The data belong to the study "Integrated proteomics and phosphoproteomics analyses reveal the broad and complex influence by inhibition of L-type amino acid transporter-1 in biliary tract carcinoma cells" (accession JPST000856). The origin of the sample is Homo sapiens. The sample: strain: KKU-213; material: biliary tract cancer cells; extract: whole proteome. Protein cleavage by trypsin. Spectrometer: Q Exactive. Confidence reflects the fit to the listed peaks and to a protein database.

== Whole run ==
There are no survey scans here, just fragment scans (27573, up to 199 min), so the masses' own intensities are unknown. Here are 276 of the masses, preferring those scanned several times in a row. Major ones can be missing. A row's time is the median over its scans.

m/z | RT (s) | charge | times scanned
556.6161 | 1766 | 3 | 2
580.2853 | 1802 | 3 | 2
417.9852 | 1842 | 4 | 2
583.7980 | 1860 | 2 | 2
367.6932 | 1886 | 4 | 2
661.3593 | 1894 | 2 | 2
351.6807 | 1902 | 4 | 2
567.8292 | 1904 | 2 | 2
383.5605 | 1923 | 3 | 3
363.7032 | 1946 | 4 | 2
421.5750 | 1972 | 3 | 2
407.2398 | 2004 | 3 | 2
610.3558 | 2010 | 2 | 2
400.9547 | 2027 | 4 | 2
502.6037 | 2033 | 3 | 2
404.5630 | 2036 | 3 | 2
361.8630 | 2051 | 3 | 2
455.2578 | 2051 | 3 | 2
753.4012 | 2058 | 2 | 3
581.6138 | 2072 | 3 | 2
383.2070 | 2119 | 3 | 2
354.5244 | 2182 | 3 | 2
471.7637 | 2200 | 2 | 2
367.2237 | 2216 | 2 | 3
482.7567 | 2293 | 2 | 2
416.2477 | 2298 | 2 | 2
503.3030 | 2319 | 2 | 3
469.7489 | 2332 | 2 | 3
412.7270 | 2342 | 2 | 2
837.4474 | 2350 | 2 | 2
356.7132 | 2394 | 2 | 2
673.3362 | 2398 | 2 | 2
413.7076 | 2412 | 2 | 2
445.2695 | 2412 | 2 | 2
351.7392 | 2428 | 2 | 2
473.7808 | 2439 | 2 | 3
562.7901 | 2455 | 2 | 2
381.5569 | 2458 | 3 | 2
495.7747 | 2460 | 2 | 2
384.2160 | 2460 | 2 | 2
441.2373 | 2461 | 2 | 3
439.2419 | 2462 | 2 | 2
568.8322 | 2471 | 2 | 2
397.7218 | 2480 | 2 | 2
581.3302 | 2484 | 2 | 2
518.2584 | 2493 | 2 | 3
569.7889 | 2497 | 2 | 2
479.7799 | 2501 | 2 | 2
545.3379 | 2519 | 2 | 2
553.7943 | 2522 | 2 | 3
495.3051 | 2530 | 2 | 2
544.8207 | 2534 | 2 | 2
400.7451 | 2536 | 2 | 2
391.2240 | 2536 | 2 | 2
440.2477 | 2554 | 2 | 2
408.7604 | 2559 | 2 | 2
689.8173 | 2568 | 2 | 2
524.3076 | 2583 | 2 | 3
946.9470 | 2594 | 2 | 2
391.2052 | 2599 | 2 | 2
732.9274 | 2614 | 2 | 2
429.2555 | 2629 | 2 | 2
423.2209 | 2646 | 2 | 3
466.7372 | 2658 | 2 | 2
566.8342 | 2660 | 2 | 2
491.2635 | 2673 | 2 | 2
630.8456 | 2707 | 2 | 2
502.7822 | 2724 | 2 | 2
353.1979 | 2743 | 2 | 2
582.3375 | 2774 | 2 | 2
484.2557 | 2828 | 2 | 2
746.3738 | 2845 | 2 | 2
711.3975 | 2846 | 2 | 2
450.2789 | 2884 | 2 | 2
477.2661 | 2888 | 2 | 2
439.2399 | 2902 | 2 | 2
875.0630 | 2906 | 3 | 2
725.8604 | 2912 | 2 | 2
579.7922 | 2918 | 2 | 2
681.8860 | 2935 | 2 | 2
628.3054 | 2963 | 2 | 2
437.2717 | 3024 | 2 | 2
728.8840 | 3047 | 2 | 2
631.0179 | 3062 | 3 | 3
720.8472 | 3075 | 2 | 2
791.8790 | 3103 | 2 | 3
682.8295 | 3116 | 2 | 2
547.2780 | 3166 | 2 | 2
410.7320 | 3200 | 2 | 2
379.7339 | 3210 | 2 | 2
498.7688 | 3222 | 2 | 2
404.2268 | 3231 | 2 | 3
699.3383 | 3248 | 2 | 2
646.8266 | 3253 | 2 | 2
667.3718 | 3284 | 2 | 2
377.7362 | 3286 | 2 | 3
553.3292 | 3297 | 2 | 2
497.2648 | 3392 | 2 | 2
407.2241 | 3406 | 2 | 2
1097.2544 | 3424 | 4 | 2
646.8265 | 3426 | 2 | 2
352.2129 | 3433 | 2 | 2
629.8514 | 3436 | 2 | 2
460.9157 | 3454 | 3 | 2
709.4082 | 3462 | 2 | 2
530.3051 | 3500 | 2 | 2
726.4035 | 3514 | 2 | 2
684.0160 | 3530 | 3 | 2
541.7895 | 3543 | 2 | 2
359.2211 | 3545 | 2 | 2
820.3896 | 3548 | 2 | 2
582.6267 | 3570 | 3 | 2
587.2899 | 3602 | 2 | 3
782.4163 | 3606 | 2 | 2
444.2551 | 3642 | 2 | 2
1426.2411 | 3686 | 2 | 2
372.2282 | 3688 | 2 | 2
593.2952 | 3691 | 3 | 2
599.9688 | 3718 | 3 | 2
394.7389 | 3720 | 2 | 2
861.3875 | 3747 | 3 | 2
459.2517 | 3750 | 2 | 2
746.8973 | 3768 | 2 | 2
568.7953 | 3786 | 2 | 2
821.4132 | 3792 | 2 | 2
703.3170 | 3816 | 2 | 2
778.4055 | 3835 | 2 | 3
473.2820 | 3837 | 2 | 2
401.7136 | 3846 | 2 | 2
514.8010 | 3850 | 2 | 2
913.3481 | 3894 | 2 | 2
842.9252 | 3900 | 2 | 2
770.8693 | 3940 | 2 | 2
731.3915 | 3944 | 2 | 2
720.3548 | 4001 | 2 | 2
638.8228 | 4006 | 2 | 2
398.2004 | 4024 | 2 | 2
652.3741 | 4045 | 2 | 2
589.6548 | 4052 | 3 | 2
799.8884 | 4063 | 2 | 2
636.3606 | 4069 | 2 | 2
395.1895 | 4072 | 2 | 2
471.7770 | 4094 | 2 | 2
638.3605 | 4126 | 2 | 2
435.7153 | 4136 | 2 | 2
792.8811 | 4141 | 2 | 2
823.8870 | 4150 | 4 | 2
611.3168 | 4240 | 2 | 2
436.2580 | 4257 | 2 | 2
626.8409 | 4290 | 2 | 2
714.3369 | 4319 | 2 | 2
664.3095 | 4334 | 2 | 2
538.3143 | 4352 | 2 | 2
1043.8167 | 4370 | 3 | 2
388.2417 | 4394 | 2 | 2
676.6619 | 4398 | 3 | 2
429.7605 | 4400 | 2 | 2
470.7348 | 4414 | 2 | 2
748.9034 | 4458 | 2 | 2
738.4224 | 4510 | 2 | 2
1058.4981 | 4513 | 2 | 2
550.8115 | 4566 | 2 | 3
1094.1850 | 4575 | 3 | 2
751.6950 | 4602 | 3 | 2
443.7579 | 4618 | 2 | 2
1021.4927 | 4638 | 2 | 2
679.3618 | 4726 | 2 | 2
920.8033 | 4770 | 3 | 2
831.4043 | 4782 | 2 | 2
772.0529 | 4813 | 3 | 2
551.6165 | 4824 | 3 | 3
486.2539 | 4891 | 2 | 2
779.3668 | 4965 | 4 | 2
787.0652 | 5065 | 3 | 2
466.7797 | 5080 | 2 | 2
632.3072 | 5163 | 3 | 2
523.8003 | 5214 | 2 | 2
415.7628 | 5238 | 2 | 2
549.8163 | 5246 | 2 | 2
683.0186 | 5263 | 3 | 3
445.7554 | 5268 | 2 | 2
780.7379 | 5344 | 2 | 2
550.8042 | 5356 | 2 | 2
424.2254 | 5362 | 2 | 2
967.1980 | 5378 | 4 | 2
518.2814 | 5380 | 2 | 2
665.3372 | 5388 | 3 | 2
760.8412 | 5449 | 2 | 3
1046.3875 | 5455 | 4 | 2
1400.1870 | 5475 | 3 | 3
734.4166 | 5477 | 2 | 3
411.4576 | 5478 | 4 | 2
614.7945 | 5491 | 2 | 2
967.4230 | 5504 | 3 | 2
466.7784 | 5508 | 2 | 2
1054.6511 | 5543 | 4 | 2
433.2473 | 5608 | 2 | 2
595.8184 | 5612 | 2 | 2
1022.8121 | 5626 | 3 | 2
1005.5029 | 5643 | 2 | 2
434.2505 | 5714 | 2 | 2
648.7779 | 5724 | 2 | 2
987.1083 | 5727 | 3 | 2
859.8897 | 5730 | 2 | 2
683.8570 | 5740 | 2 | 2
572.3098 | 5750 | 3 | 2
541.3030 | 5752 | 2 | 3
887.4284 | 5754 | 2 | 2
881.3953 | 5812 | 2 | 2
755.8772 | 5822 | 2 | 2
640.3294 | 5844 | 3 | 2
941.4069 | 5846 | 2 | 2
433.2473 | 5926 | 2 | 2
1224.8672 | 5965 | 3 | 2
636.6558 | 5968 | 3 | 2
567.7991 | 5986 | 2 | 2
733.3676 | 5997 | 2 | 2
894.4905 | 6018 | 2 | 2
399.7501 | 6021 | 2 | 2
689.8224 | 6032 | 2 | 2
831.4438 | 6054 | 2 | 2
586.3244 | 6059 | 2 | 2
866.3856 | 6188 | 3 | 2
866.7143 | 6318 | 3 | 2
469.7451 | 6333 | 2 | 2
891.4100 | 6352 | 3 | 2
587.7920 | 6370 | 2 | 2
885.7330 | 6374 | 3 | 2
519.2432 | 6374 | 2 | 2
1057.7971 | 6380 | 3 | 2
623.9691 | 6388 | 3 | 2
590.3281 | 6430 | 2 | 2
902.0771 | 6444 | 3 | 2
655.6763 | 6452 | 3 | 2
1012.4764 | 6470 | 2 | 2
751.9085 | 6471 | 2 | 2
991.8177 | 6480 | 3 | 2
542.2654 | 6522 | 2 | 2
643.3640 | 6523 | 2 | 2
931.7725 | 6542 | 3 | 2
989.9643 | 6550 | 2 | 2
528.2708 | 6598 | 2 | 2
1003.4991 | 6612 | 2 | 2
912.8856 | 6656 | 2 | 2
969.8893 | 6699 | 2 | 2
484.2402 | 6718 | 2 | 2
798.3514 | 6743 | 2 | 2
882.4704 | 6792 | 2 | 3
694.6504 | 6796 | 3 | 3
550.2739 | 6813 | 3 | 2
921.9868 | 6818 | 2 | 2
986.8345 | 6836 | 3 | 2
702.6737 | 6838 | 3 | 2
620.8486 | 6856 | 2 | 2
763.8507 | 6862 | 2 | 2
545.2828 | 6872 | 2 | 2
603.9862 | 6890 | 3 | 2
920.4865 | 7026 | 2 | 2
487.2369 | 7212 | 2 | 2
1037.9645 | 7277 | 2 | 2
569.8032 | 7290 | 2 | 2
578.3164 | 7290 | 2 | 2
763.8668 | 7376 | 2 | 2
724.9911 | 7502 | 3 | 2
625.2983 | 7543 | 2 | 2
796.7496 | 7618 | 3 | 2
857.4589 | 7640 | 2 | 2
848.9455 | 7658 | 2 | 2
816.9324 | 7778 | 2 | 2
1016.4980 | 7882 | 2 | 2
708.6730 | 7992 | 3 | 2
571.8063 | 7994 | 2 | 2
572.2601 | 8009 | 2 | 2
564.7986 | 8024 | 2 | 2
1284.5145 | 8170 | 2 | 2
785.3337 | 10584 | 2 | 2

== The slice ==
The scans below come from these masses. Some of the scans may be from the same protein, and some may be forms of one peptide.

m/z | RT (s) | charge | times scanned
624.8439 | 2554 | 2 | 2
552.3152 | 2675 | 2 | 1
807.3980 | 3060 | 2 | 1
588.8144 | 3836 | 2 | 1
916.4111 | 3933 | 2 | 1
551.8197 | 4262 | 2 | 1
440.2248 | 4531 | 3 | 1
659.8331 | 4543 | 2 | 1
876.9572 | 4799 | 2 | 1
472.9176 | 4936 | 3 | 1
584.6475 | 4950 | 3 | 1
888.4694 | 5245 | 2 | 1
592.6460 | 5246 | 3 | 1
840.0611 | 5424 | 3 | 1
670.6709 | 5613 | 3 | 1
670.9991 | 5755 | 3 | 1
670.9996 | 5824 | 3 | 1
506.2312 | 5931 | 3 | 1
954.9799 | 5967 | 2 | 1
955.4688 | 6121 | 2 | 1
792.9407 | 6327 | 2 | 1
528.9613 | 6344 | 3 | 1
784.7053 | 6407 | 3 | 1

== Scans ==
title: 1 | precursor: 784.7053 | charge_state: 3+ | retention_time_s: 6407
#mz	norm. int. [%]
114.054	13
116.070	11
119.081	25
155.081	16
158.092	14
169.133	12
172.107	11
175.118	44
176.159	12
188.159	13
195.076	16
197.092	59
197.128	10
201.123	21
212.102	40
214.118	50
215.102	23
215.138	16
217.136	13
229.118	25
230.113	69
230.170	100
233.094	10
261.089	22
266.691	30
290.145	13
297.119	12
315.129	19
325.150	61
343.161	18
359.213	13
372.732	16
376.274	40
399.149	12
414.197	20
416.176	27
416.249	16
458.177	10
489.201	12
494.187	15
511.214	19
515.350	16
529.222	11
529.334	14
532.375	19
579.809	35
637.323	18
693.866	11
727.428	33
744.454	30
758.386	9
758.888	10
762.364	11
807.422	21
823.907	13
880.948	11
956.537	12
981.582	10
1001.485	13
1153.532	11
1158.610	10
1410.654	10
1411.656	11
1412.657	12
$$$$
Assignment: [Acetyl]-ATQADLMELDMAM[Oxidation]EPDRK[TMT6plex], weak, 50%; else [Acetyl]-ATQADLMELDM[Oxidation]AMEPDRK[TMT6plex], very weak, 25%; else [Acetyl]-ATQADLM[Oxidation]ELDMAMEPDRK[TMT6plex], very weak, 15%
These differ only in where the modification sits.
Protein: Catenin beta-1 (CTNNB1, P35222)
Fragment matches for the first candidate: 230.170 is intact tag, 325.150 is b_3-H2O, 197.092 is b_2-H2O, 376.274 is y_1, 727.428 is y_4-NH3, 744.454 is y_4, 266.691 is y_2++, 416.176 is int. TQAD, 215.102 is b_2, 414.197 is b_4, 315.129 is int. QAD, 511.214 is b_5-H2O, 532.375 is y_2, 343.161 is b_3, 372.732 is y_4++, 515.350 is y_2-NH3, 114.054 is b_1, 489.201 is int. DLME, 956.537 is y_6-CH4SO, 529.222 is b_5, 1158.610 is y_8-CH4SO

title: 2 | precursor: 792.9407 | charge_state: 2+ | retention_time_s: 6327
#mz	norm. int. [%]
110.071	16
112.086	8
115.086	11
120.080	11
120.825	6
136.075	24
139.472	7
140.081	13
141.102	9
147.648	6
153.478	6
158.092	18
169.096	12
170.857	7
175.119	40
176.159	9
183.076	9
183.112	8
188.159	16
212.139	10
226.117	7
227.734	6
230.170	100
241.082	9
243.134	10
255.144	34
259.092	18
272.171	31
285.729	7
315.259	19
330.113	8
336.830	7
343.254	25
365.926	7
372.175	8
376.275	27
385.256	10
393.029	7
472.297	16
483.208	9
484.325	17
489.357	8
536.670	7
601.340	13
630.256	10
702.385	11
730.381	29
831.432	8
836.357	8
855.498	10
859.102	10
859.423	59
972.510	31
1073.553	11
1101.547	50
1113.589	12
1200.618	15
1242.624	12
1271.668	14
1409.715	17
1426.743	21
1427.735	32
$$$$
Assignment: [TMT6plex]-LEEEELEVLPR, very strong, 99%
Protein: E3 ubiquitin-protein ligase TRIM11 (TRIM11, Q96F44)
Fragment matches: 230.170 is intact tag, 859.423 is b_5, 1101.547 is b_7, 175.119 is y_1, 255.144 is y_2-NH3, 972.510 is b_6, 272.171 is y_2, 730.381 is b_4, 343.254 is b_1, 315.259 is a_1, 259.092 is int. EE, 158.092 is y_1-NH3, 484.325 is y_4, 472.297 is b_2, 1200.618 is b_8, 601.340 is b_3, 1113.589 is y_9, 1242.624 is y_10, 1073.553 is a_7, 702.385 is a_4, 385.256 is y_3, 855.498 is y_7, 243.134 is int. EL, 241.082 is int. EE-H2O, 372.175 is int. EEL, 112.086 is immonium R-NH3, 831.432 is a_5

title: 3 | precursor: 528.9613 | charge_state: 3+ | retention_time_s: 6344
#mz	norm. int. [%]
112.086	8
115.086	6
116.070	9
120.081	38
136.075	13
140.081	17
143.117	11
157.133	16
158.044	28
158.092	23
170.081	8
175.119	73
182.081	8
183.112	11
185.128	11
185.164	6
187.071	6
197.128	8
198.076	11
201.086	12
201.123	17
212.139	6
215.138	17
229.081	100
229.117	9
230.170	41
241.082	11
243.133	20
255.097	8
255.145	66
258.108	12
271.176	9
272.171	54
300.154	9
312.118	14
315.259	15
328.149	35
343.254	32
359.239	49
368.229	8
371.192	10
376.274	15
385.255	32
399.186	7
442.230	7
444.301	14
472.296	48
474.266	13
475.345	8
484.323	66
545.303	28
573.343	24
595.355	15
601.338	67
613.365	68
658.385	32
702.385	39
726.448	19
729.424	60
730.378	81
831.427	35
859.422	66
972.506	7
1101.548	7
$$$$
The same neutral mass as scan 2, in a different charge state and at about the same time. Shared peaks include scan 2's b_4, b_5, b_6, b_7, y_1, y_2, y_3 and y_4.
Assignment: [TMT6plex]-LEEEELEVLPR, very strong, 99%
Protein: E3 ubiquitin-protein ligase TRIM11 (TRIM11, Q96F44)
Fragment matches: 730.378 is b_4, 175.119 is y_1, 613.365 is y_5, 601.338 is b_3, 484.323 is y_4, 859.422 is b_5, 255.145 is y_2-NH3, 272.171 is y_2, 472.296 is b_2, 230.170 is intact tag, 702.385 is a_4, 831.427 is a_5, 385.255 is y_3, 343.254 is b_1, 573.343 is a_3, 158.092 is y_1-NH3, 243.133 is int. EL, 726.448 is y_6, 215.138 is int. EL-CO, 201.123 is int. EV-CO, 315.259 is a_1, 595.355 is y_5-H2O, 444.301 is a_2, 229.117 is int. EV, 368.229 is y_3-NH3, 112.086 is immonium R-NH3, 1101.548 is b_7, 972.506 is b_6

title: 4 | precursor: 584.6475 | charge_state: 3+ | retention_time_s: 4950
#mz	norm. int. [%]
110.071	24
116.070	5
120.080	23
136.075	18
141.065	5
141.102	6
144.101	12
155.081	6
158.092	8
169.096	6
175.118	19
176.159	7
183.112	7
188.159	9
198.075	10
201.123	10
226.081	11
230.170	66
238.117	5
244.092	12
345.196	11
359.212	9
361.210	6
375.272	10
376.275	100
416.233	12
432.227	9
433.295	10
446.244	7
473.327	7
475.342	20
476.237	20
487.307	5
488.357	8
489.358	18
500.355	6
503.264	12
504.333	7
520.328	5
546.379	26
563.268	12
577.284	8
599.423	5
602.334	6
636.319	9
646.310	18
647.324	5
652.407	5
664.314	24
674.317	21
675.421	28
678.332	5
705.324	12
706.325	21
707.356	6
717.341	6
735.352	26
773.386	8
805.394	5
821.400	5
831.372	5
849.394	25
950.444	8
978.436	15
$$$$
Assignment: [TMT6plex]-MDSTANEVEAVK[TMT6plex], very strong, 99%
Protein: Protein disulfide-isomerase (P4HB, P07237)
Fragment matches: 376.275 is y_1, 230.170 is intact tag, 675.421 is y_4, 735.352 is b_5, 546.379 is y_3, 849.394 is b_6, 664.314 is b_4, 475.342 is y_2, 476.237 is b_2, 646.310 is b_4-H2O, 978.436 is b_7, 563.268 is b_3, 636.319 is a_4, 950.444 is a_7, 717.341 is b_5-H2O, 361.210 is b_1, 707.356 is a_5, 821.400 is a_6

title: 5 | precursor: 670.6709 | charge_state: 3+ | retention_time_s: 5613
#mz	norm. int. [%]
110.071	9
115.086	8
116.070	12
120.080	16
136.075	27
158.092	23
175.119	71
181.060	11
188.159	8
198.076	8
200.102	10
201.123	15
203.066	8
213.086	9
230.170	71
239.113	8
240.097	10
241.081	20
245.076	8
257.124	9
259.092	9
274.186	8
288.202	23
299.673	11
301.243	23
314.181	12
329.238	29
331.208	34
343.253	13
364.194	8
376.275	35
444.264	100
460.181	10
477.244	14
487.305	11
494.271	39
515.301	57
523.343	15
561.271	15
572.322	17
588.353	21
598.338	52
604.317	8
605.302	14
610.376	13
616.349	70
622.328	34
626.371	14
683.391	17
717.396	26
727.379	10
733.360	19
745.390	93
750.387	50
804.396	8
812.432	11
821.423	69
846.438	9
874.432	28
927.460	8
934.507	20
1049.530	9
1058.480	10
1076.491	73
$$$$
Assignment: [TMT6plex]-VDATEESDLAQQYGVR, very strong, 99%
Protein: Protein disulfide-isomerase (P4HB, P07237)
Fragment matches: 444.264 is b_2, 745.390 is b_5, 1076.491 is b_8, 175.119 is y_1, 230.170 is intact tag, 616.349 is b_4, 821.423 is y_7, 515.301 is b_3, 598.338 is b_4-H2O, 750.387 is y_6, 494.271 is y_4, 331.208 is y_3, 622.328 is y_5, 329.238 is b_1, 874.432 is b_6, 136.075 is immonium Y, 717.396 is a_5, 301.243 is a_1, 158.092 is y_1-NH3, 588.353 is a_4, 934.507 is y_8, 241.081 is int. EE-H2O, 733.360 is y_6-NH3, 477.244 is y_4-NH3, 605.302 is y_5-NH3, 314.181 is y_3-NH3, 487.305 is a_3, 200.102 is int. AQ, 1058.480 is b_8-H2O, 727.379 is b_5-H2O, 259.092 is int. EE, 846.438 is a_6, 1049.530 is y_9, 257.124 is int. QQ, 203.066 is int. SD, 274.186 is y_2, 804.396 is y_7-NH3

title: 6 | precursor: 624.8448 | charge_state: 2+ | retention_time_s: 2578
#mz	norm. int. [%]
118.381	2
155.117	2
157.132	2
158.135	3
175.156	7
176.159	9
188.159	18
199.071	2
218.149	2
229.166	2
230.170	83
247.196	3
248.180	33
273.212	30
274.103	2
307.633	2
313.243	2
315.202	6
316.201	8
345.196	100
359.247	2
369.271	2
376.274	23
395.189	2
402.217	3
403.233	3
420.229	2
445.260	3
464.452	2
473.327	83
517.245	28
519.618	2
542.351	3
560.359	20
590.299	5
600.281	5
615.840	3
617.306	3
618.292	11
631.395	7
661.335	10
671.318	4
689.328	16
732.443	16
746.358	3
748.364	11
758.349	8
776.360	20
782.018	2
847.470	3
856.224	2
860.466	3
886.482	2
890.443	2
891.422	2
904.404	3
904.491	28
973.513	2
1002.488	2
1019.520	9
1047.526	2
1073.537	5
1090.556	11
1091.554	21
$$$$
Assignment: [TMT6plex]-N[Deamidated]GDTASPK[TMT6plex], very strong, 99%
Protein: Protein disulfide-isomerase (P4HB, P07237)
Fragment matches: 345.196 is b_1, 230.170 is intact tag, 473.327 is y_2, 517.245 is b_3, 904.491 is y_7, 376.274 is y_1, 560.359 is y_3, 776.360 is b_6, 732.443 is y_5, 689.328 is b_5, 618.292 is b_4, 748.364 is a_6, 661.335 is a_5, 316.201 is y_4++, 758.349 is b_6-H2O, 631.395 is y_4, 590.299 is a_4, 600.281 is b_4-H2O, 671.318 is b_5-H2O, 847.470 is y_6, 542.351 is y_3-H2O, 615.840 is precursor-H2O++, 402.217 is b_2, 274.103 is int. GDT, 886.482 is y_7-H2O, 359.247 is y_1-NH3

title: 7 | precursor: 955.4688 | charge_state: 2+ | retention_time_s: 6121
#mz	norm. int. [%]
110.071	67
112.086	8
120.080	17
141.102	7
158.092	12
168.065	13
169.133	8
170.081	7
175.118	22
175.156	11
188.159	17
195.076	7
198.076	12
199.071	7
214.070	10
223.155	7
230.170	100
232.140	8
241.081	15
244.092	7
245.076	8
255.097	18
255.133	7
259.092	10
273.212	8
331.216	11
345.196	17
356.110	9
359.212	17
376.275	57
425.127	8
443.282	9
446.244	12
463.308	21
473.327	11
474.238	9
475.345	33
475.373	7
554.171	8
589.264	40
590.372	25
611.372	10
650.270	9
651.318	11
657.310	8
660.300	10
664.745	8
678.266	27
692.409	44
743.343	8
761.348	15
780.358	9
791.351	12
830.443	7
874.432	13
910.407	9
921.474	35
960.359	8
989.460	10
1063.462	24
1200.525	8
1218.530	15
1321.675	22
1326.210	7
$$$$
Assignment: [TMT6plex]-DEN[Deamidated]ATLDGGDVLFTGR, very strong, 99%
Protein: N(G),N(G)-dimethylarginine dimethylaminohydrolase 1 (DDAH1, O94760)
Fragment matches: 230.170 is intact tag, 692.409 is y_6, 589.264 is b_3, 921.474 is y_9, 1321.675 is y_13, 175.118 is y_1, 345.196 is b_1, 120.080 is immonium F, 1218.530 is b_10, 761.348 is b_5, 874.432 is b_6, 158.092 is y_1-NH3, 446.244 is a_2, 989.460 is b_7, 660.300 is b_4, 474.238 is b_2, 112.086 is immonium R-NH3, 232.140 is y_2, 1200.525 is b_10-H2O, 743.343 is b_5-H2O

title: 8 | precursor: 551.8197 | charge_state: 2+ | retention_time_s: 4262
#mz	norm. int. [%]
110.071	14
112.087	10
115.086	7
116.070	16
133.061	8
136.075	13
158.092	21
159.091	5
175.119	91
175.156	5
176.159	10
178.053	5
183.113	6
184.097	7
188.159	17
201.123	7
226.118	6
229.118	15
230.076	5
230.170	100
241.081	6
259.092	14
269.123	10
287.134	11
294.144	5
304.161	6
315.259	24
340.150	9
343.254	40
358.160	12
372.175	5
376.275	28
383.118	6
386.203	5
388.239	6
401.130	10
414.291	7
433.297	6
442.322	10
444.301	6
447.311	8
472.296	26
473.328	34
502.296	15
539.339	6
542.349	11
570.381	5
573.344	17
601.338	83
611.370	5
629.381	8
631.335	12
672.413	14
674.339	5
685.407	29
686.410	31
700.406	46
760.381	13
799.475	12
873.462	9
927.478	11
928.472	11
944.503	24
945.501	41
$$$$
Assignment: [TMT6plex]-LEEVVER, strong, 90%; else [TMT6plex]-IEEVVER, very weak, 5%
Leucine and isoleucine cannot be told apart here.
Protein: Inverted formin-2 (INF2, Q27J81) (or a close relative)
Fragment matches for the first candidate: 230.170 is intact tag, 175.119 is y_1, 601.338 is b_3, 700.406 is b_4, 343.254 is b_1, 472.296 is b_2, 315.259 is a_1, 158.092 is y_1-NH3, 573.344 is a_3, 229.118 is int. EV, 502.296 is y_4, 672.413 is a_4, 259.092 is int. EE, 760.381 is y_6, 799.475 is b_5, 358.160 is int. EEV, 631.335 is y_5, 287.134 is y_2-NH3, 112.087 is immonium R-NH3, 340.150 is int. EEV-H2O, 201.123 is int. EV-CO, 304.161 is y_2, 241.081 is int. EE-H2O, 444.301 is a_2, 386.203 is y_3-NH3

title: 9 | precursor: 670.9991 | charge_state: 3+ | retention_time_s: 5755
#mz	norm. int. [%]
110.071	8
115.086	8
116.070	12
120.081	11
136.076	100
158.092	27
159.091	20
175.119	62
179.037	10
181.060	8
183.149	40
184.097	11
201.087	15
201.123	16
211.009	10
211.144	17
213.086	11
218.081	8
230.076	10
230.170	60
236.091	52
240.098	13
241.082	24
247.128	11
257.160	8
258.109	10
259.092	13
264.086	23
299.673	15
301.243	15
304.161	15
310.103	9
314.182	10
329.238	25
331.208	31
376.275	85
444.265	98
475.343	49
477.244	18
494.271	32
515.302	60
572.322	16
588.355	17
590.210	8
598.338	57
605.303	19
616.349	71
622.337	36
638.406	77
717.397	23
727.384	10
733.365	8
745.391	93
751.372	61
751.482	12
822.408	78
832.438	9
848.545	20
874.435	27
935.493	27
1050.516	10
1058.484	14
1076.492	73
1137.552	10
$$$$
Compared with scan 5, this peptide measures about 0.98 Da heavier. Recurring here: scan 5's b_3, b_4, b_5, b_6, b_8, y_1, y_3 and y_4. Shifted by that mass: that scan's y_6 to 751.372, y_7 to 822.408, y_8 to 935.493, y_9 to 1050.516.
Assignment: [TMT6plex]-VDATEESDLAQ[Deamidated]QYGVR, strong, 95%
Protein: Protein disulfide-isomerase (P4HB, P07237)
Fragment matches: 136.076 is immonium Y, 444.265 is b_2, 745.391 is b_5, 822.408 is y_7, 1076.492 is b_8, 616.349 is b_4, 175.119 is y_1, 751.372 is y_6, 515.302 is b_3, 230.170 is intact tag, 598.338 is b_4-H2O, 494.271 is y_4, 331.208 is y_3, 935.493 is y_8, 158.092 is y_1-NH3, 874.435 is b_6, 329.238 is b_1, 241.082 is int. EE-H2O, 717.397 is a_5, 605.303 is y_5-NH3, 477.244 is y_4-NH3, 588.355 is a_4, 301.243 is a_1, 201.087 is int. AQ[Deamidated], 1058.484 is b_8-H2O, 259.092 is int. EE, 727.384 is b_5-H2O, 314.182 is y_3-NH3, 1137.552 is y_10, 258.109 is int. Q[Deamidated]Q, 1050.516 is y_9, 257.160 is y_2-NH3

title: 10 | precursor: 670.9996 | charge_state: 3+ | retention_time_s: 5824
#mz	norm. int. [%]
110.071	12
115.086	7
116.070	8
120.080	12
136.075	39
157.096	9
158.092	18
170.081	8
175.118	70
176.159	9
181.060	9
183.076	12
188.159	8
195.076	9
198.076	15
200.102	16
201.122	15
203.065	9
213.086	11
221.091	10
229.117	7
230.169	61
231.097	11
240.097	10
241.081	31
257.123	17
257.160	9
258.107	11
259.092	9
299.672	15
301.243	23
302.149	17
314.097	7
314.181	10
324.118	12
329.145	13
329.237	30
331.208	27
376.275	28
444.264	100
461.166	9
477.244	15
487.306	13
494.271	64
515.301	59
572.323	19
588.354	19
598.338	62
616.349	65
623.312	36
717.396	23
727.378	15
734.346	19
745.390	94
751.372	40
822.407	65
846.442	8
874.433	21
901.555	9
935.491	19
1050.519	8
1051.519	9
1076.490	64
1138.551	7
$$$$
Same precursor as scan 9. A modification may sit on another residue here, which would move the fragments between the two sites. The peaks in common include that scan's b_8, y_1, y_3, y_4, y_6, y_7, y_8 and y_9.
Assignment: [TMT6plex]-VDATEESDLAQQ[Deamidated]YGVR, very strong, 99%
Protein: Protein disulfide-isomerase (P4HB, P07237)
Fragment matches: 444.264 is b_2, 745.390 is b_5, 175.118 is y_1, 822.407 is y_7, 616.349 is b_4, 1076.490 is b_8, 494.271 is y_4, 598.338 is b_4-H2O, 230.169 is intact tag, 515.301 is b_3, 751.372 is y_6, 136.075 is immonium Y, 623.312 is y_5, 241.081 is int. EE-H2O, 329.237 is b_1, 331.208 is y_3, 717.396 is a_5, 301.243 is a_1, 874.433 is b_6, 935.491 is y_8, 588.354 is a_4, 734.346 is y_6-NH3, 158.092 is y_1-NH3, 200.102 is int. AQ, 201.122 is int. DL-CO, 727.378 is b_5-H2O, 477.244 is y_4-NH3, 329.145 is int. AQQ[Deamidated], 487.306 is a_3, 231.097 is int. TE, 213.086 is int. TE-H2O, 258.107 is int. QQ[Deamidated], 221.091 is int. YG, 314.181 is y_3-NH3, 157.096 is int. GV, 257.160 is y_2-NH3, 1051.519 is y_9 isotope, 203.065 is int. SD, 259.092 is int. EE, 846.442 is a_6, 1050.519 is y_9, 229.117 is int. DL

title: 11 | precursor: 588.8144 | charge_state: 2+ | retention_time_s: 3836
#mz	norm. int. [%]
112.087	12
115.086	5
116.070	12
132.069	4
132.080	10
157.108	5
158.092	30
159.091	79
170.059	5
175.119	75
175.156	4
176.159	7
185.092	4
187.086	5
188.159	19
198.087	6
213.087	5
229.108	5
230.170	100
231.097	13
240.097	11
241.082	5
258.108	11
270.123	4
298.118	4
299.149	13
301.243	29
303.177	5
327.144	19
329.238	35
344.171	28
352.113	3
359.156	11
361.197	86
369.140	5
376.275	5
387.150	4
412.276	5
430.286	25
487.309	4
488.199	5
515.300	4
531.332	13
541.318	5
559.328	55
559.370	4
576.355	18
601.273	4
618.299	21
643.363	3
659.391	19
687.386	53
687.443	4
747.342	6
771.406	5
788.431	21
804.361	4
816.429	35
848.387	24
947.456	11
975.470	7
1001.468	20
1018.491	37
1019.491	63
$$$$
Assignment: [TMT6plex]-VTEQEWR, very strong, 99%
Protein: Clathrin light chain B (CLTB, P09497)
Fragment matches: 230.170 is intact tag, 361.197 is y_2, 159.091 is immonium W, 175.119 is y_1, 559.328 is b_3, 687.386 is b_4, 816.429 is b_5, 329.238 is b_1, 158.092 is y_1-NH3, 301.243 is a_1, 344.171 is y_2-NH3, 430.286 is b_2, 848.387 is y_6, 618.299 is y_4, 788.431 is a_5, 659.391 is a_4, 231.097 is int. TE, 531.332 is a_3, 112.087 is immonium R-NH3, 240.097 is int. EQ-H2O, 258.108 is int. EQ, 359.156 is int. TEQ, 747.342 is y_5, 488.199 is int. TEQE, 412.276 is b_2-H2O, 541.318 is b_3-H2O, 157.108 is y_1-H2O, 369.140 is int. EQE-H2O, 213.087 is int. TE-H2O, 601.273 is y_4-NH3, 387.150 is int. EQE

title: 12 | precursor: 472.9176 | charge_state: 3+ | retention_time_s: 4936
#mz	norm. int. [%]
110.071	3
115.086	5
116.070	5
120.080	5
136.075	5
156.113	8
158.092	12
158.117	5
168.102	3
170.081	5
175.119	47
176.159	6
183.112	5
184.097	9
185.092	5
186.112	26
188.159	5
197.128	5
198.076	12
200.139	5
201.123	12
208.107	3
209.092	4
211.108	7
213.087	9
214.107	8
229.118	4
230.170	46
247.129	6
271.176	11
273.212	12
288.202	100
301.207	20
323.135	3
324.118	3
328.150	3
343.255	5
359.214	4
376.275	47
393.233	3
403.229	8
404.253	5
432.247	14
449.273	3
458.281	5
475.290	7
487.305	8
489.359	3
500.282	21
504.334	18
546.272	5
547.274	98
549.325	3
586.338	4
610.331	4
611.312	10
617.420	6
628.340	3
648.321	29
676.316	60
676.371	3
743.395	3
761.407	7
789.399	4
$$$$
Assignment: [TMT6plex]-AMDEIQPDLR, very strong, 99%
Protein: Vacuolar protein sorting-associated protein 28 homolog (VPS28, Q9UK41)
Fragment matches: 288.202 is y_2, 547.274 is b_3, 676.316 is b_4, 175.119 is y_1, 230.170 is intact tag, 648.321 is a_4, 500.282 is y_4, 301.207 is b_1, 432.247 is b_2, 158.092 is y_1-NH3, 273.212 is a_1, 201.123 is int. DL-CO, 271.176 is y_2-NH3, 611.312 is y_5-NH3, 213.087 is int. PD, 403.229 is y_3, 761.407 is a_5, 185.092 is int. PD-CO, 404.253 is a_2, 610.331 is y_5-H2O, 229.118 is int. DL, 789.399 is b_5, 628.340 is y_5

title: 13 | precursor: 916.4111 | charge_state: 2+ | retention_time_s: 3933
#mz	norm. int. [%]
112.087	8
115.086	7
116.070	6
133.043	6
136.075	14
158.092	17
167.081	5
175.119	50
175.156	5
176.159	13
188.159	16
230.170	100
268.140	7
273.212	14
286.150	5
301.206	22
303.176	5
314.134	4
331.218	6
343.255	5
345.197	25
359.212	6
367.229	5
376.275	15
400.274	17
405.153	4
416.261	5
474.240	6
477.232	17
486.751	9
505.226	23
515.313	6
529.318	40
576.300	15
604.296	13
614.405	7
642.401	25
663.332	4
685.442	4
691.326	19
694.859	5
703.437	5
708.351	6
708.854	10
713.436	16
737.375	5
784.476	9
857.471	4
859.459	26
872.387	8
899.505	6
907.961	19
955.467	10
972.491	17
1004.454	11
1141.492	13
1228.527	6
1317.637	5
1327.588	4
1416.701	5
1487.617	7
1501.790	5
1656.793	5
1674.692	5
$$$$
Assignment: [TMT6plex]-DC[Carbamidomethyl]VSPSEYTAAC[Carbamidomethyl]SR, strong, 90%
Protein: Vacuolar protein sorting-associated protein 28 homolog (VPS28, Q9UK41)
Fragment matches: 230.170 is intact tag, 175.119 is y_1, 345.197 is b_1, 505.226 is b_2, 691.326 is b_4, 158.092 is y_1-NH3, 477.232 is a_2, 576.300 is a_3, 136.075 is immonium Y, 1141.492 is y_10, 604.296 is b_3, 1004.454 is b_7, 112.087 is immonium R-NH3, 1487.617 is y_13, 1228.527 is y_11, 133.043 is immonium C(cam), 405.153 is y_3-NH3, 314.134 is int. PSE, 1327.588 is y_12, 663.332 is a_4
Likely co-fragmented peptide: [TMT6plex]-ERNVEDLSGGELQR (2+), giving 303.176 is y_2, 416.261 is y_3, 515.313 is b_2, 857.471 is b_5, 859.459 is y_8, 972.491 is b_6

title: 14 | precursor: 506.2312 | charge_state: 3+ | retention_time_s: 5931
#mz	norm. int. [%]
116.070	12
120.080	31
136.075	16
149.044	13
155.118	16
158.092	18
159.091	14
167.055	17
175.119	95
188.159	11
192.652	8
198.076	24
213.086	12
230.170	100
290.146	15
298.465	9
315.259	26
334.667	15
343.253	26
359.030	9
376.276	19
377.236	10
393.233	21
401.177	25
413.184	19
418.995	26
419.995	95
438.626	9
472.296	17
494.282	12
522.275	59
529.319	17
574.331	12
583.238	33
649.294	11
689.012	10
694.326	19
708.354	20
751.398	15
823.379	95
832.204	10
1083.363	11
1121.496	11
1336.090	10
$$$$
Assignment: no confident match

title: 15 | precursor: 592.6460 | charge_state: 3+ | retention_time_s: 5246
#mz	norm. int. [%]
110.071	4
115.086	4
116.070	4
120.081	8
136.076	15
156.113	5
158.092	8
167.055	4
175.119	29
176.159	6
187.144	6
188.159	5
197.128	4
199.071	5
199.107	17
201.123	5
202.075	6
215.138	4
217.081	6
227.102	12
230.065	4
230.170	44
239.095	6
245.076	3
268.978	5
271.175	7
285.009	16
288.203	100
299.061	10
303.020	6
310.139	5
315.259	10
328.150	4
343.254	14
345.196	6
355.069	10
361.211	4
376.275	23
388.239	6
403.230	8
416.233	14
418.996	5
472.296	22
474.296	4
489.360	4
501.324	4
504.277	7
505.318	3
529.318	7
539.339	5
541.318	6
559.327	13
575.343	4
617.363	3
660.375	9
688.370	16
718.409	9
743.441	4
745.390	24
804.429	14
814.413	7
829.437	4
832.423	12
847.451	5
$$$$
Assignment: [TMT6plex]-LESEGSPETLTN[Deamidated]LR, very strong, 99%
Protein: Very-long-chain (3R)-3-hydroxyacyl-CoA dehydratase 3 (HACD3, Q9P035)
Fragment matches: 288.203 is y_2, 230.170 is intact tag, 175.119 is y_1, 745.390 is b_5, 472.296 is b_2, 199.107 is int. PE-CO, 688.370 is b_4, 804.429 is a_6, 343.254 is b_1, 559.327 is b_3, 832.423 is b_6, 227.102 is int. PE, 315.259 is a_1, 660.375 is a_4, 718.409 is y_6, 403.230 is y_3, 158.092 is y_1-NH3, 814.413 is b_6-H2O, 271.175 is y_2-NH3, 504.277 is y_4, 541.318 is b_3-H2O, 187.144 is int. TL-CO, 217.081 is int. ES, 847.451 is y_7, 199.071 is int. ES-H2O, 310.139 is int. PET-H2O, 197.128 is int. TL-H2O, 829.437 is y_7-H2O, 215.138 is int. TL, 328.150 is int. PET, 617.363 is y_5

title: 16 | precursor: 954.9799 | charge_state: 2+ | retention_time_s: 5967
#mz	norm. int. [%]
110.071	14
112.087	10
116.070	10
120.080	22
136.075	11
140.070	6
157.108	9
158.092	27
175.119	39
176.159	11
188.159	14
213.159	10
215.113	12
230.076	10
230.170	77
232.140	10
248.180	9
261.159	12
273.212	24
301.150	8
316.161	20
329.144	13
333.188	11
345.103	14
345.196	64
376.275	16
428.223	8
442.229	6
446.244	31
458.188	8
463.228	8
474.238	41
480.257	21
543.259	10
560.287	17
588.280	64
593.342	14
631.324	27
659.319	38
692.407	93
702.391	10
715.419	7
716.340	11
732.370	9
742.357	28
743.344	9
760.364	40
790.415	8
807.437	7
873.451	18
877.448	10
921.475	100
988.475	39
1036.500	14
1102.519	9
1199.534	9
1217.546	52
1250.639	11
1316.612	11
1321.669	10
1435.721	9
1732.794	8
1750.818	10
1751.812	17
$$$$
Compared with scan 7, the neutral mass is about 0.98 Da lighter. The peaks in common include that scan's b_1, b_2, y_1, y_2, y_6, y_9 and y_13. Shifted by that mass: scan 7's b_3 to 588.280, b_4 to 659.319, b_5 to 760.364, b_6 to 873.451, b_7 to 988.475.
Assignment: [TMT6plex]-DENATLDGGDVLFTGR, very strong, 99%
Protein: N(G),N(G)-dimethylarginine dimethylaminohydrolase 1 (DDAH1, O94760)
Fragment matches: 921.475 is y_9, 692.407 is y_6, 230.170 is intact tag, 345.196 is b_1, 588.280 is b_3, 1217.546 is b_10, 474.238 is b_2, 760.364 is b_5, 175.119 is y_1, 988.475 is b_7, 659.319 is b_4, 446.244 is a_2, 742.357 is b_5-H2O, 158.092 is y_1-NH3, 631.324 is a_4, 120.080 is immonium F, 480.257 is y_4, 316.161 is y_3-NH3, 873.451 is b_6, 560.287 is a_3, 345.103 is int. DGGD, 593.342 is y_5, 1036.500 is y_10, 329.144 is int. GGDV, 215.113 is y_2-NH3, 261.159 is int. LF, 333.188 is y_3, 1316.612 is b_11, 1250.639 is y_12, 230.076 is int. DGG, 112.087 is immonium R-NH3, 232.140 is y_2, 213.159 is int. VL, 1321.669 is y_13, 1435.721 is y_14, 1199.534 is b_10-H2O, 732.370 is a_5, 157.108 is y_1-H2O, 1102.519 is b_9, 743.344 is b_5-NH3, 790.415 is y_7-NH3, 463.228 is y_4-NH3, 807.437 is y_7

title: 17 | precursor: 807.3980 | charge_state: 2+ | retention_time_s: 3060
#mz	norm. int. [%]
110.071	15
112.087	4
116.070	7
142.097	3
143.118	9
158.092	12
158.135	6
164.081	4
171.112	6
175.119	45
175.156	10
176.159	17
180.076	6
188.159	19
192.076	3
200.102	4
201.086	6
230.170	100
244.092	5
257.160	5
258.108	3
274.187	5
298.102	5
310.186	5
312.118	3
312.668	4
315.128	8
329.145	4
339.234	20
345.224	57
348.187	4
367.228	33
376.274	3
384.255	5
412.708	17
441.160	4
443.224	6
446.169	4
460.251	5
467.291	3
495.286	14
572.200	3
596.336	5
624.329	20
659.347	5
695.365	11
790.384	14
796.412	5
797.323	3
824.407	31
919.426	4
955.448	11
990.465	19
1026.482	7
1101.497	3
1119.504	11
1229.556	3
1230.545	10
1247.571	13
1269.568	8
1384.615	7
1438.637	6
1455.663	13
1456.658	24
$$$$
Assignment: [TMT6plex]-HQEAEMAQN[Deamidated]AVR, very strong, 99%
Protein: Catenin beta-1 (CTNNB1, P35222)
Fragment matches: 230.170 is intact tag, 345.224 is y_3, 175.119 is y_1, 367.228 is b_1, 824.407 is b_5, 624.329 is b_3, 339.234 is a_1, 990.465 is y_9, 110.071 is immonium H, 790.384 is y_7, 495.286 is b_2, 1247.571 is y_11, 158.092 is y_1-NH3, 955.448 is b_6, 1119.504 is y_10, 695.365 is b_4, 1230.545 is y_11-NH3, 143.118 is int. AV-CO, 1269.568 is b_9, 315.128 is int. AQN[Deamidated], 1026.482 is b_7, 171.112 is int. AV, 443.224 is y_4-NH3, 201.086 is int. EA, 796.412 is a_5, 596.336 is a_3, 257.160 is y_2-NH3, 460.251 is y_4, 659.347 is y_6, 244.092 is int. QN[Deamidated], 274.187 is y_2, 329.145 is int. QEA, 919.426 is y_8, 112.087 is immonium R-NH3, 200.102 is int. AQ, 446.169 is int. MAQN[Deamidated], 467.291 is a_2, 1229.556 is y_11-H2O, 1101.497 is y_10-H2O, 258.108 is int. QE

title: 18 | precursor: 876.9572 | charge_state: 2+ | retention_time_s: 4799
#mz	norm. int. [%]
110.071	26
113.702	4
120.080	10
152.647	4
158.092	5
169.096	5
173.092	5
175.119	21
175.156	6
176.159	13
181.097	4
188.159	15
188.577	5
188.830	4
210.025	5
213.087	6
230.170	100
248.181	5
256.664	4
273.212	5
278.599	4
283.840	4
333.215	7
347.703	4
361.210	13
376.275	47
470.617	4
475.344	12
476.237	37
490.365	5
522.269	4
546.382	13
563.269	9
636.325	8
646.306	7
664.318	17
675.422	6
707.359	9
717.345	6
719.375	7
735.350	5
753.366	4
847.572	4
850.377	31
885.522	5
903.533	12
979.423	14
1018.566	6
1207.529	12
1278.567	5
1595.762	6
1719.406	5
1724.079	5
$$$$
Against scan 4, this peptide measures about 0.98 Da heavier. The peaks in common include that scan's b_2, b_3, b_4, b_5, y_1, y_2, y_3 and y_4. Moved by the same mass: scan 4's b_6 to 850.377, b_7 to 979.423.
Assignment: [TMT6plex]-MDSTAN[Deamidated]EVEAVK[TMT6plex], very strong, 99%
Protein: Protein disulfide-isomerase (P4HB, P07237)
Fragment matches: 230.170 is intact tag, 376.275 is y_1, 476.237 is b_2, 850.377 is b_6, 664.318 is b_4, 979.423 is b_7, 361.210 is b_1, 546.382 is y_3, 903.533 is y_6, 475.344 is y_2, 1207.529 is b_9, 563.269 is b_3, 707.359 is a_5, 636.325 is a_4, 333.215 is a_1, 646.306 is b_4-H2O, 675.422 is y_4, 1018.566 is y_7, 717.345 is b_5-H2O, 735.350 is b_5, 1278.567 is b_10, 885.522 is y_6-H2O, 173.092 is int. TA

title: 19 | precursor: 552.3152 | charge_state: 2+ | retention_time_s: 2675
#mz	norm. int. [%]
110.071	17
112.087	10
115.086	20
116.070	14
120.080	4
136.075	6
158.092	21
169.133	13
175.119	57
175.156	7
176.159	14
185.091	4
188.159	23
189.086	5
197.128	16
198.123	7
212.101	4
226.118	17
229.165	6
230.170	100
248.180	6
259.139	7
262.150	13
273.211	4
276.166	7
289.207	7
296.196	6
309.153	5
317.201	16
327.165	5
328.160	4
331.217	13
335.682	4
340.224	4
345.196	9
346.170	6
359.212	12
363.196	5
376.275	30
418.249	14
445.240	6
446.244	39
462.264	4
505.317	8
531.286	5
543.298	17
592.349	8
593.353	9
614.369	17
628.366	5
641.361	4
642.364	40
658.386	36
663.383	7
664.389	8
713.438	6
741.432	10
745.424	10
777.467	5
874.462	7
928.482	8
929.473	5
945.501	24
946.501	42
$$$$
Assignment: [TMT6plex]-SEPVVSTR, very strong, 99%
Protein: Protein FAM114A2 (FAM114A2, Q9NRY5)
Fragment matches: 230.170 is intact tag, 175.119 is y_1, 642.364 is b_4, 446.244 is b_2, 658.386 is y_6, 158.092 is y_1-NH3, 543.298 is b_3, 614.369 is a_4, 317.201 is b_1, 418.249 is a_2, 112.087 is immonium R-NH3, 741.432 is b_5, 259.139 is y_2-NH3, 289.207 is a_1, 276.166 is y_2, 713.438 is a_5, 296.196 is int. PVV, 346.170 is y_3-NH3, 445.240 is y_4-NH3, 363.196 is y_3, 641.361 is y_6-NH3, 462.264 is y_4

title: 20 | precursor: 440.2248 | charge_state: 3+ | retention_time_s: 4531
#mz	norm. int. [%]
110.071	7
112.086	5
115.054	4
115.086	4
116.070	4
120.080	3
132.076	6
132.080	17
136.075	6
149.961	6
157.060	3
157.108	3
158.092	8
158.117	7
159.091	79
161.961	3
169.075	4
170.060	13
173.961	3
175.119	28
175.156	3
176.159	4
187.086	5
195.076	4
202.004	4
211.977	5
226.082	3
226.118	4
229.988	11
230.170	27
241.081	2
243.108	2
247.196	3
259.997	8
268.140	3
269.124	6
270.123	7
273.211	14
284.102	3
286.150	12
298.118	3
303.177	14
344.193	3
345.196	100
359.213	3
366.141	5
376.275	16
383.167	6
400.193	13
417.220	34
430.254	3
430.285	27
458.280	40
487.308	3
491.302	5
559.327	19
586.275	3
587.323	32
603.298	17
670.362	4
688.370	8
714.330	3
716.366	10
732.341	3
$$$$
Assignment: [TMT6plex]-DLEEWNQR, very strong, 99%
Protein: Clathrin light chain B (CLTB, P09497)
Fragment matches: 345.196 is b_1, 159.091 is immonium W, 458.280 is b_2, 417.220 is y_3, 587.323 is b_3, 175.119 is y_1, 430.285 is a_2, 230.170 is intact tag, 559.327 is a_3, 603.298 is y_4, 303.177 is y_2, 400.193 is y_3-NH3, 286.150 is y_2-NH3, 716.366 is b_4, 688.370 is a_4, 158.092 is y_1-NH3, 112.086 is immonium R-NH3, 714.330 is y_5-H2O, 157.108 is y_1-H2O, 732.341 is y_5, 586.275 is y_4-NH3, 243.108 is int. NQ

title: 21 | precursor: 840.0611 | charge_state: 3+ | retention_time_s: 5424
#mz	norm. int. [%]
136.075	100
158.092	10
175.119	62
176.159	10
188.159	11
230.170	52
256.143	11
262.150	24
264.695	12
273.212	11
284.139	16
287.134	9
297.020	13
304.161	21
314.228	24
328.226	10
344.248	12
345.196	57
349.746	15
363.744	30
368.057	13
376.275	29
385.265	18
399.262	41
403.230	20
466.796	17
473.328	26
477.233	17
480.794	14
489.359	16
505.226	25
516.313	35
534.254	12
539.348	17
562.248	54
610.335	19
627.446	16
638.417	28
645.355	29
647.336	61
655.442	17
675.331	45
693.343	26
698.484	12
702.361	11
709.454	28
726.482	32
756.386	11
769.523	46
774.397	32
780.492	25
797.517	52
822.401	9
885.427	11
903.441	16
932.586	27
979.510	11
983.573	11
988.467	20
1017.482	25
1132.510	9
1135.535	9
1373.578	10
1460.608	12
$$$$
Assignment: [TMT6plex]-RGLVAAYSGDS[Phospho]DNEEELVER, very strong, 98%
Protein: RNA-binding protein 5 (RBM5, P52756)
Fragment matches: 136.075 is immonium Y, 175.119 is y_1, 230.170 is intact tag, 797.517 is b_6, 769.523 is a_6, 399.262 is b_6++, 516.313 is y_4, 774.397 is y_6, 726.482 is b_5, 363.744 is b_5++, 645.355 is y_5, 709.454 is b_5-NH3, 638.417 is b_4-NH3, 780.492 is b_6-NH3, 1017.482 is y_8, 304.161 is y_2, 403.230 is y_3, 610.335 is b_10++, 655.442 is b_4, 539.348 is b_3-NH3, 627.446 is a_4, 903.441 is y_7, 480.794 is b_7++, 698.484 is a_5, 1460.608 is y_13-H3PO4, 885.427 is y_7-H2O, 756.386 is y_6-H2O, 702.361 is b_12-H3PO4++, 1373.578 is y_12-H3PO4, 158.092 is y_1-NH3, 328.226 is b_4++, 287.134 is y_2-NH3, 1132.510 is y_9

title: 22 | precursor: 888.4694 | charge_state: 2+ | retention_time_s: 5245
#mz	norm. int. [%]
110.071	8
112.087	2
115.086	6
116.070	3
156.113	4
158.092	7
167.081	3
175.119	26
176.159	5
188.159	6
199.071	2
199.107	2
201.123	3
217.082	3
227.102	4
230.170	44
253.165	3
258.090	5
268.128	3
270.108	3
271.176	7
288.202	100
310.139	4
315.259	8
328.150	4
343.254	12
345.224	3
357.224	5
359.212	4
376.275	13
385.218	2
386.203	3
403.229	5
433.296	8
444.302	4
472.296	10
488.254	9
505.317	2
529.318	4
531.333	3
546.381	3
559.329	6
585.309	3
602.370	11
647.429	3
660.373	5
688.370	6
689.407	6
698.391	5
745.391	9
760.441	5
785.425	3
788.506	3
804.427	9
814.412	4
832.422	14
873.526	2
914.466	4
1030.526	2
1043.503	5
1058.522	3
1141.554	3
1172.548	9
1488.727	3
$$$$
The same neutral mass as scan 15, at another charge and at about the same time. Recurring here: that scan's b_2, b_3, b_4, b_5, b_6, y_1, y_2 and y_3.
Assignment: [TMT6plex]-LESEGSPETLTN[Deamidated]LR, strong, 90%
Protein: Very-long-chain (3R)-3-hydroxyacyl-CoA dehydratase 3 (HACD3, Q9P035)
Fragment matches: 288.202 is y_2, 230.170 is intact tag, 175.119 is y_1, 832.422 is b_6, 343.254 is b_1, 472.296 is b_2, 745.391 is b_5, 804.427 is a_6, 315.259 is a_1, 158.092 is y_1-NH3, 271.176 is y_2-NH3, 688.370 is b_4, 559.329 is b_3, 403.229 is y_3, 660.373 is a_4, 814.412 is b_6-H2O, 227.102 is int. PE, 328.150 is int. PET, 444.302 is a_2, 310.139 is int. PET-H2O, 1058.522 is b_8, 217.082 is int. ES, 1141.554 is b_9-H2O, 386.203 is y_3-NH3, 1488.727 is b_12, 531.333 is a_3, 1030.526 is a_8, 385.218 is y_3-H2O, 112.087 is immonium R-NH3, 199.071 is int. ES-H2O, 199.107 is int. PE-CO

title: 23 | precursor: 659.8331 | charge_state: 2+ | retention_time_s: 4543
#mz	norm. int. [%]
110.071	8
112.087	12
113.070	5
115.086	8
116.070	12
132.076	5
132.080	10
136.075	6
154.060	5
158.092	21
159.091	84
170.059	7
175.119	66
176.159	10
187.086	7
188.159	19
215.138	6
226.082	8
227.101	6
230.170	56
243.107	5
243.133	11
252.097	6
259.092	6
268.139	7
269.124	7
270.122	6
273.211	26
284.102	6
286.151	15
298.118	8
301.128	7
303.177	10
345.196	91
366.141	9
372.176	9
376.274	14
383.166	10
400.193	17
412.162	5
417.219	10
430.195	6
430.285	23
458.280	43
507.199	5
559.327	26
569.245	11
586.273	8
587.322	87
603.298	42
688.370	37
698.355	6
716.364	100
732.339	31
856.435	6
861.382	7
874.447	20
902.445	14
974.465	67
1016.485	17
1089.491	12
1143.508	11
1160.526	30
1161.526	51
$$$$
The same neutral mass as scan 20, in a different charge state and at about the same time. Recurring here: that scan's b_2, b_3, b_4, y_1, y_2, y_3, y_4 and y_5.
Assignment: [TMT6plex]-DLEEWNQR, very strong, 99%
Protein: Clathrin light chain B (CLTB, P09497)
Fragment matches: 716.364 is b_4, 345.196 is b_1, 587.322 is b_3, 159.091 is immonium W, 974.465 is y_7, 175.119 is y_1, 230.170 is intact tag, 458.280 is b_2, 603.298 is y_4, 688.370 is a_4, 732.339 is y_5, 559.327 is a_3, 430.285 is a_2, 158.092 is y_1-NH3, 874.447 is a_5, 1016.485 is b_6, 400.193 is y_3-NH3, 286.151 is y_2-NH3, 902.445 is b_5, 112.087 is immonium R-NH3, 243.133 is int. LE, 303.177 is y_2, 417.219 is y_3, 372.176 is int. LEE, 586.273 is y_4-NH3, 861.382 is y_6, 301.128 is int. WN, 698.355 is b_4-H2O, 215.138 is int. LE-CO, 259.092 is int. EE, 243.107 is int. NQ

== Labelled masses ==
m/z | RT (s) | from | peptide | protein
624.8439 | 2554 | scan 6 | [TMT6plex]-N[Deamidated]GDTASPK[TMT6plex] | P4HB
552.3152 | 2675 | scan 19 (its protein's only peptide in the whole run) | [TMT6plex]-SEPVVSTR | FAM114A2 (rests on one peptide)
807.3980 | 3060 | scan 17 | [TMT6plex]-HQEAEMAQN[Deamidated]AVR | CTNNB1
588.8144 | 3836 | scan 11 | [TMT6plex]-VTEQEWR | CLTB
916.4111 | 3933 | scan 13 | [TMT6plex]-DC[Carbamidomethyl]VSPSEYTAAC[Carbamidomethyl]SR | VPS28
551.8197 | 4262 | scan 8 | [TMT6plex]-LEEVVER | INF2 (or a close relative)
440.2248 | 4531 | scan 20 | [TMT6plex]-DLEEWNQR | CLTB
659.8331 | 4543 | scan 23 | [TMT6plex]-DLEEWNQR | CLTB
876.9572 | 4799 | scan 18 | [TMT6plex]-MDSTAN[Deamidated]EVEAVK[TMT6plex] | P4HB
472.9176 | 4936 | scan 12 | [TMT6plex]-AMDEIQPDLR | VPS28
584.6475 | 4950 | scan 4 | [TMT6plex]-MDSTANEVEAVK[TMT6plex] | P4HB
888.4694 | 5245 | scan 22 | [TMT6plex]-LESEGSPETLTN[Deamidated]LR | HACD3
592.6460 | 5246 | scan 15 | [TMT6plex]-LESEGSPETLTN[Deamidated]LR | HACD3
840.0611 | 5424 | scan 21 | [TMT6plex]-RGLVAAYSGDS[Phospho]DNEEELVER | RBM5
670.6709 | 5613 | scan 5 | [TMT6plex]-VDATEESDLAQQYGVR | P4HB
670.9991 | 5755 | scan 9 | [TMT6plex]-VDATEESDLAQ[Deamidated]QYGVR | P4HB
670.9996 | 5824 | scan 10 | [TMT6plex]-VDATEESDLAQQ[Deamidated]YGVR | P4HB
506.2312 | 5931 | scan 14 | unknown | -
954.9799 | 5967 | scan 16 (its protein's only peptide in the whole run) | [TMT6plex]-DENATLDGGDVLFTGR | DDAH1 (rests on one peptide)
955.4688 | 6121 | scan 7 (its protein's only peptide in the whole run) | [TMT6plex]-DEN[Deamidated]ATLDGGDVLFTGR | DDAH1 (rests on one peptide)
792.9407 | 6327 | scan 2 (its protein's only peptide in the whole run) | [TMT6plex]-LEEEELEVLPR | TRIM11 (rests on one peptide)
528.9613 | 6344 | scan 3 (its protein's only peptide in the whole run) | [TMT6plex]-LEEEELEVLPR | TRIM11 (rests on one peptide)
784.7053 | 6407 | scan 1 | [Acetyl]-ATQADLMELDMAM[Oxidation]EPDRK[TMT6plex] (site uncertain) | CTNNB1

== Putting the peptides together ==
- Scans 1 and 17: 2 peptides of Catenin beta-1 (CTNNB1, P35222). These scans cover residues 2-19 and 475-486 of its 781 residues.
- Scans 4, 5, 6, 9, 10 and 18: 3 peptides of Protein disulfide-isomerase (P4HB, P07237). These scans cover residues 82-97, 107-114 and 425-436 of its 508 residues.
- Scans 11, 20 and 23: 2 peptides of Clathrin light chain B (CLTB, P09497). These scans cover residues 123-129 and 135-142 of its 229 residues.
- Scans 12 and 13: 2 peptides of Vacuolar protein sorting-associated protein 28 homolog (VPS28, Q9UK41). These scans cover residues 59-72 and 149-158 of its 221 residues.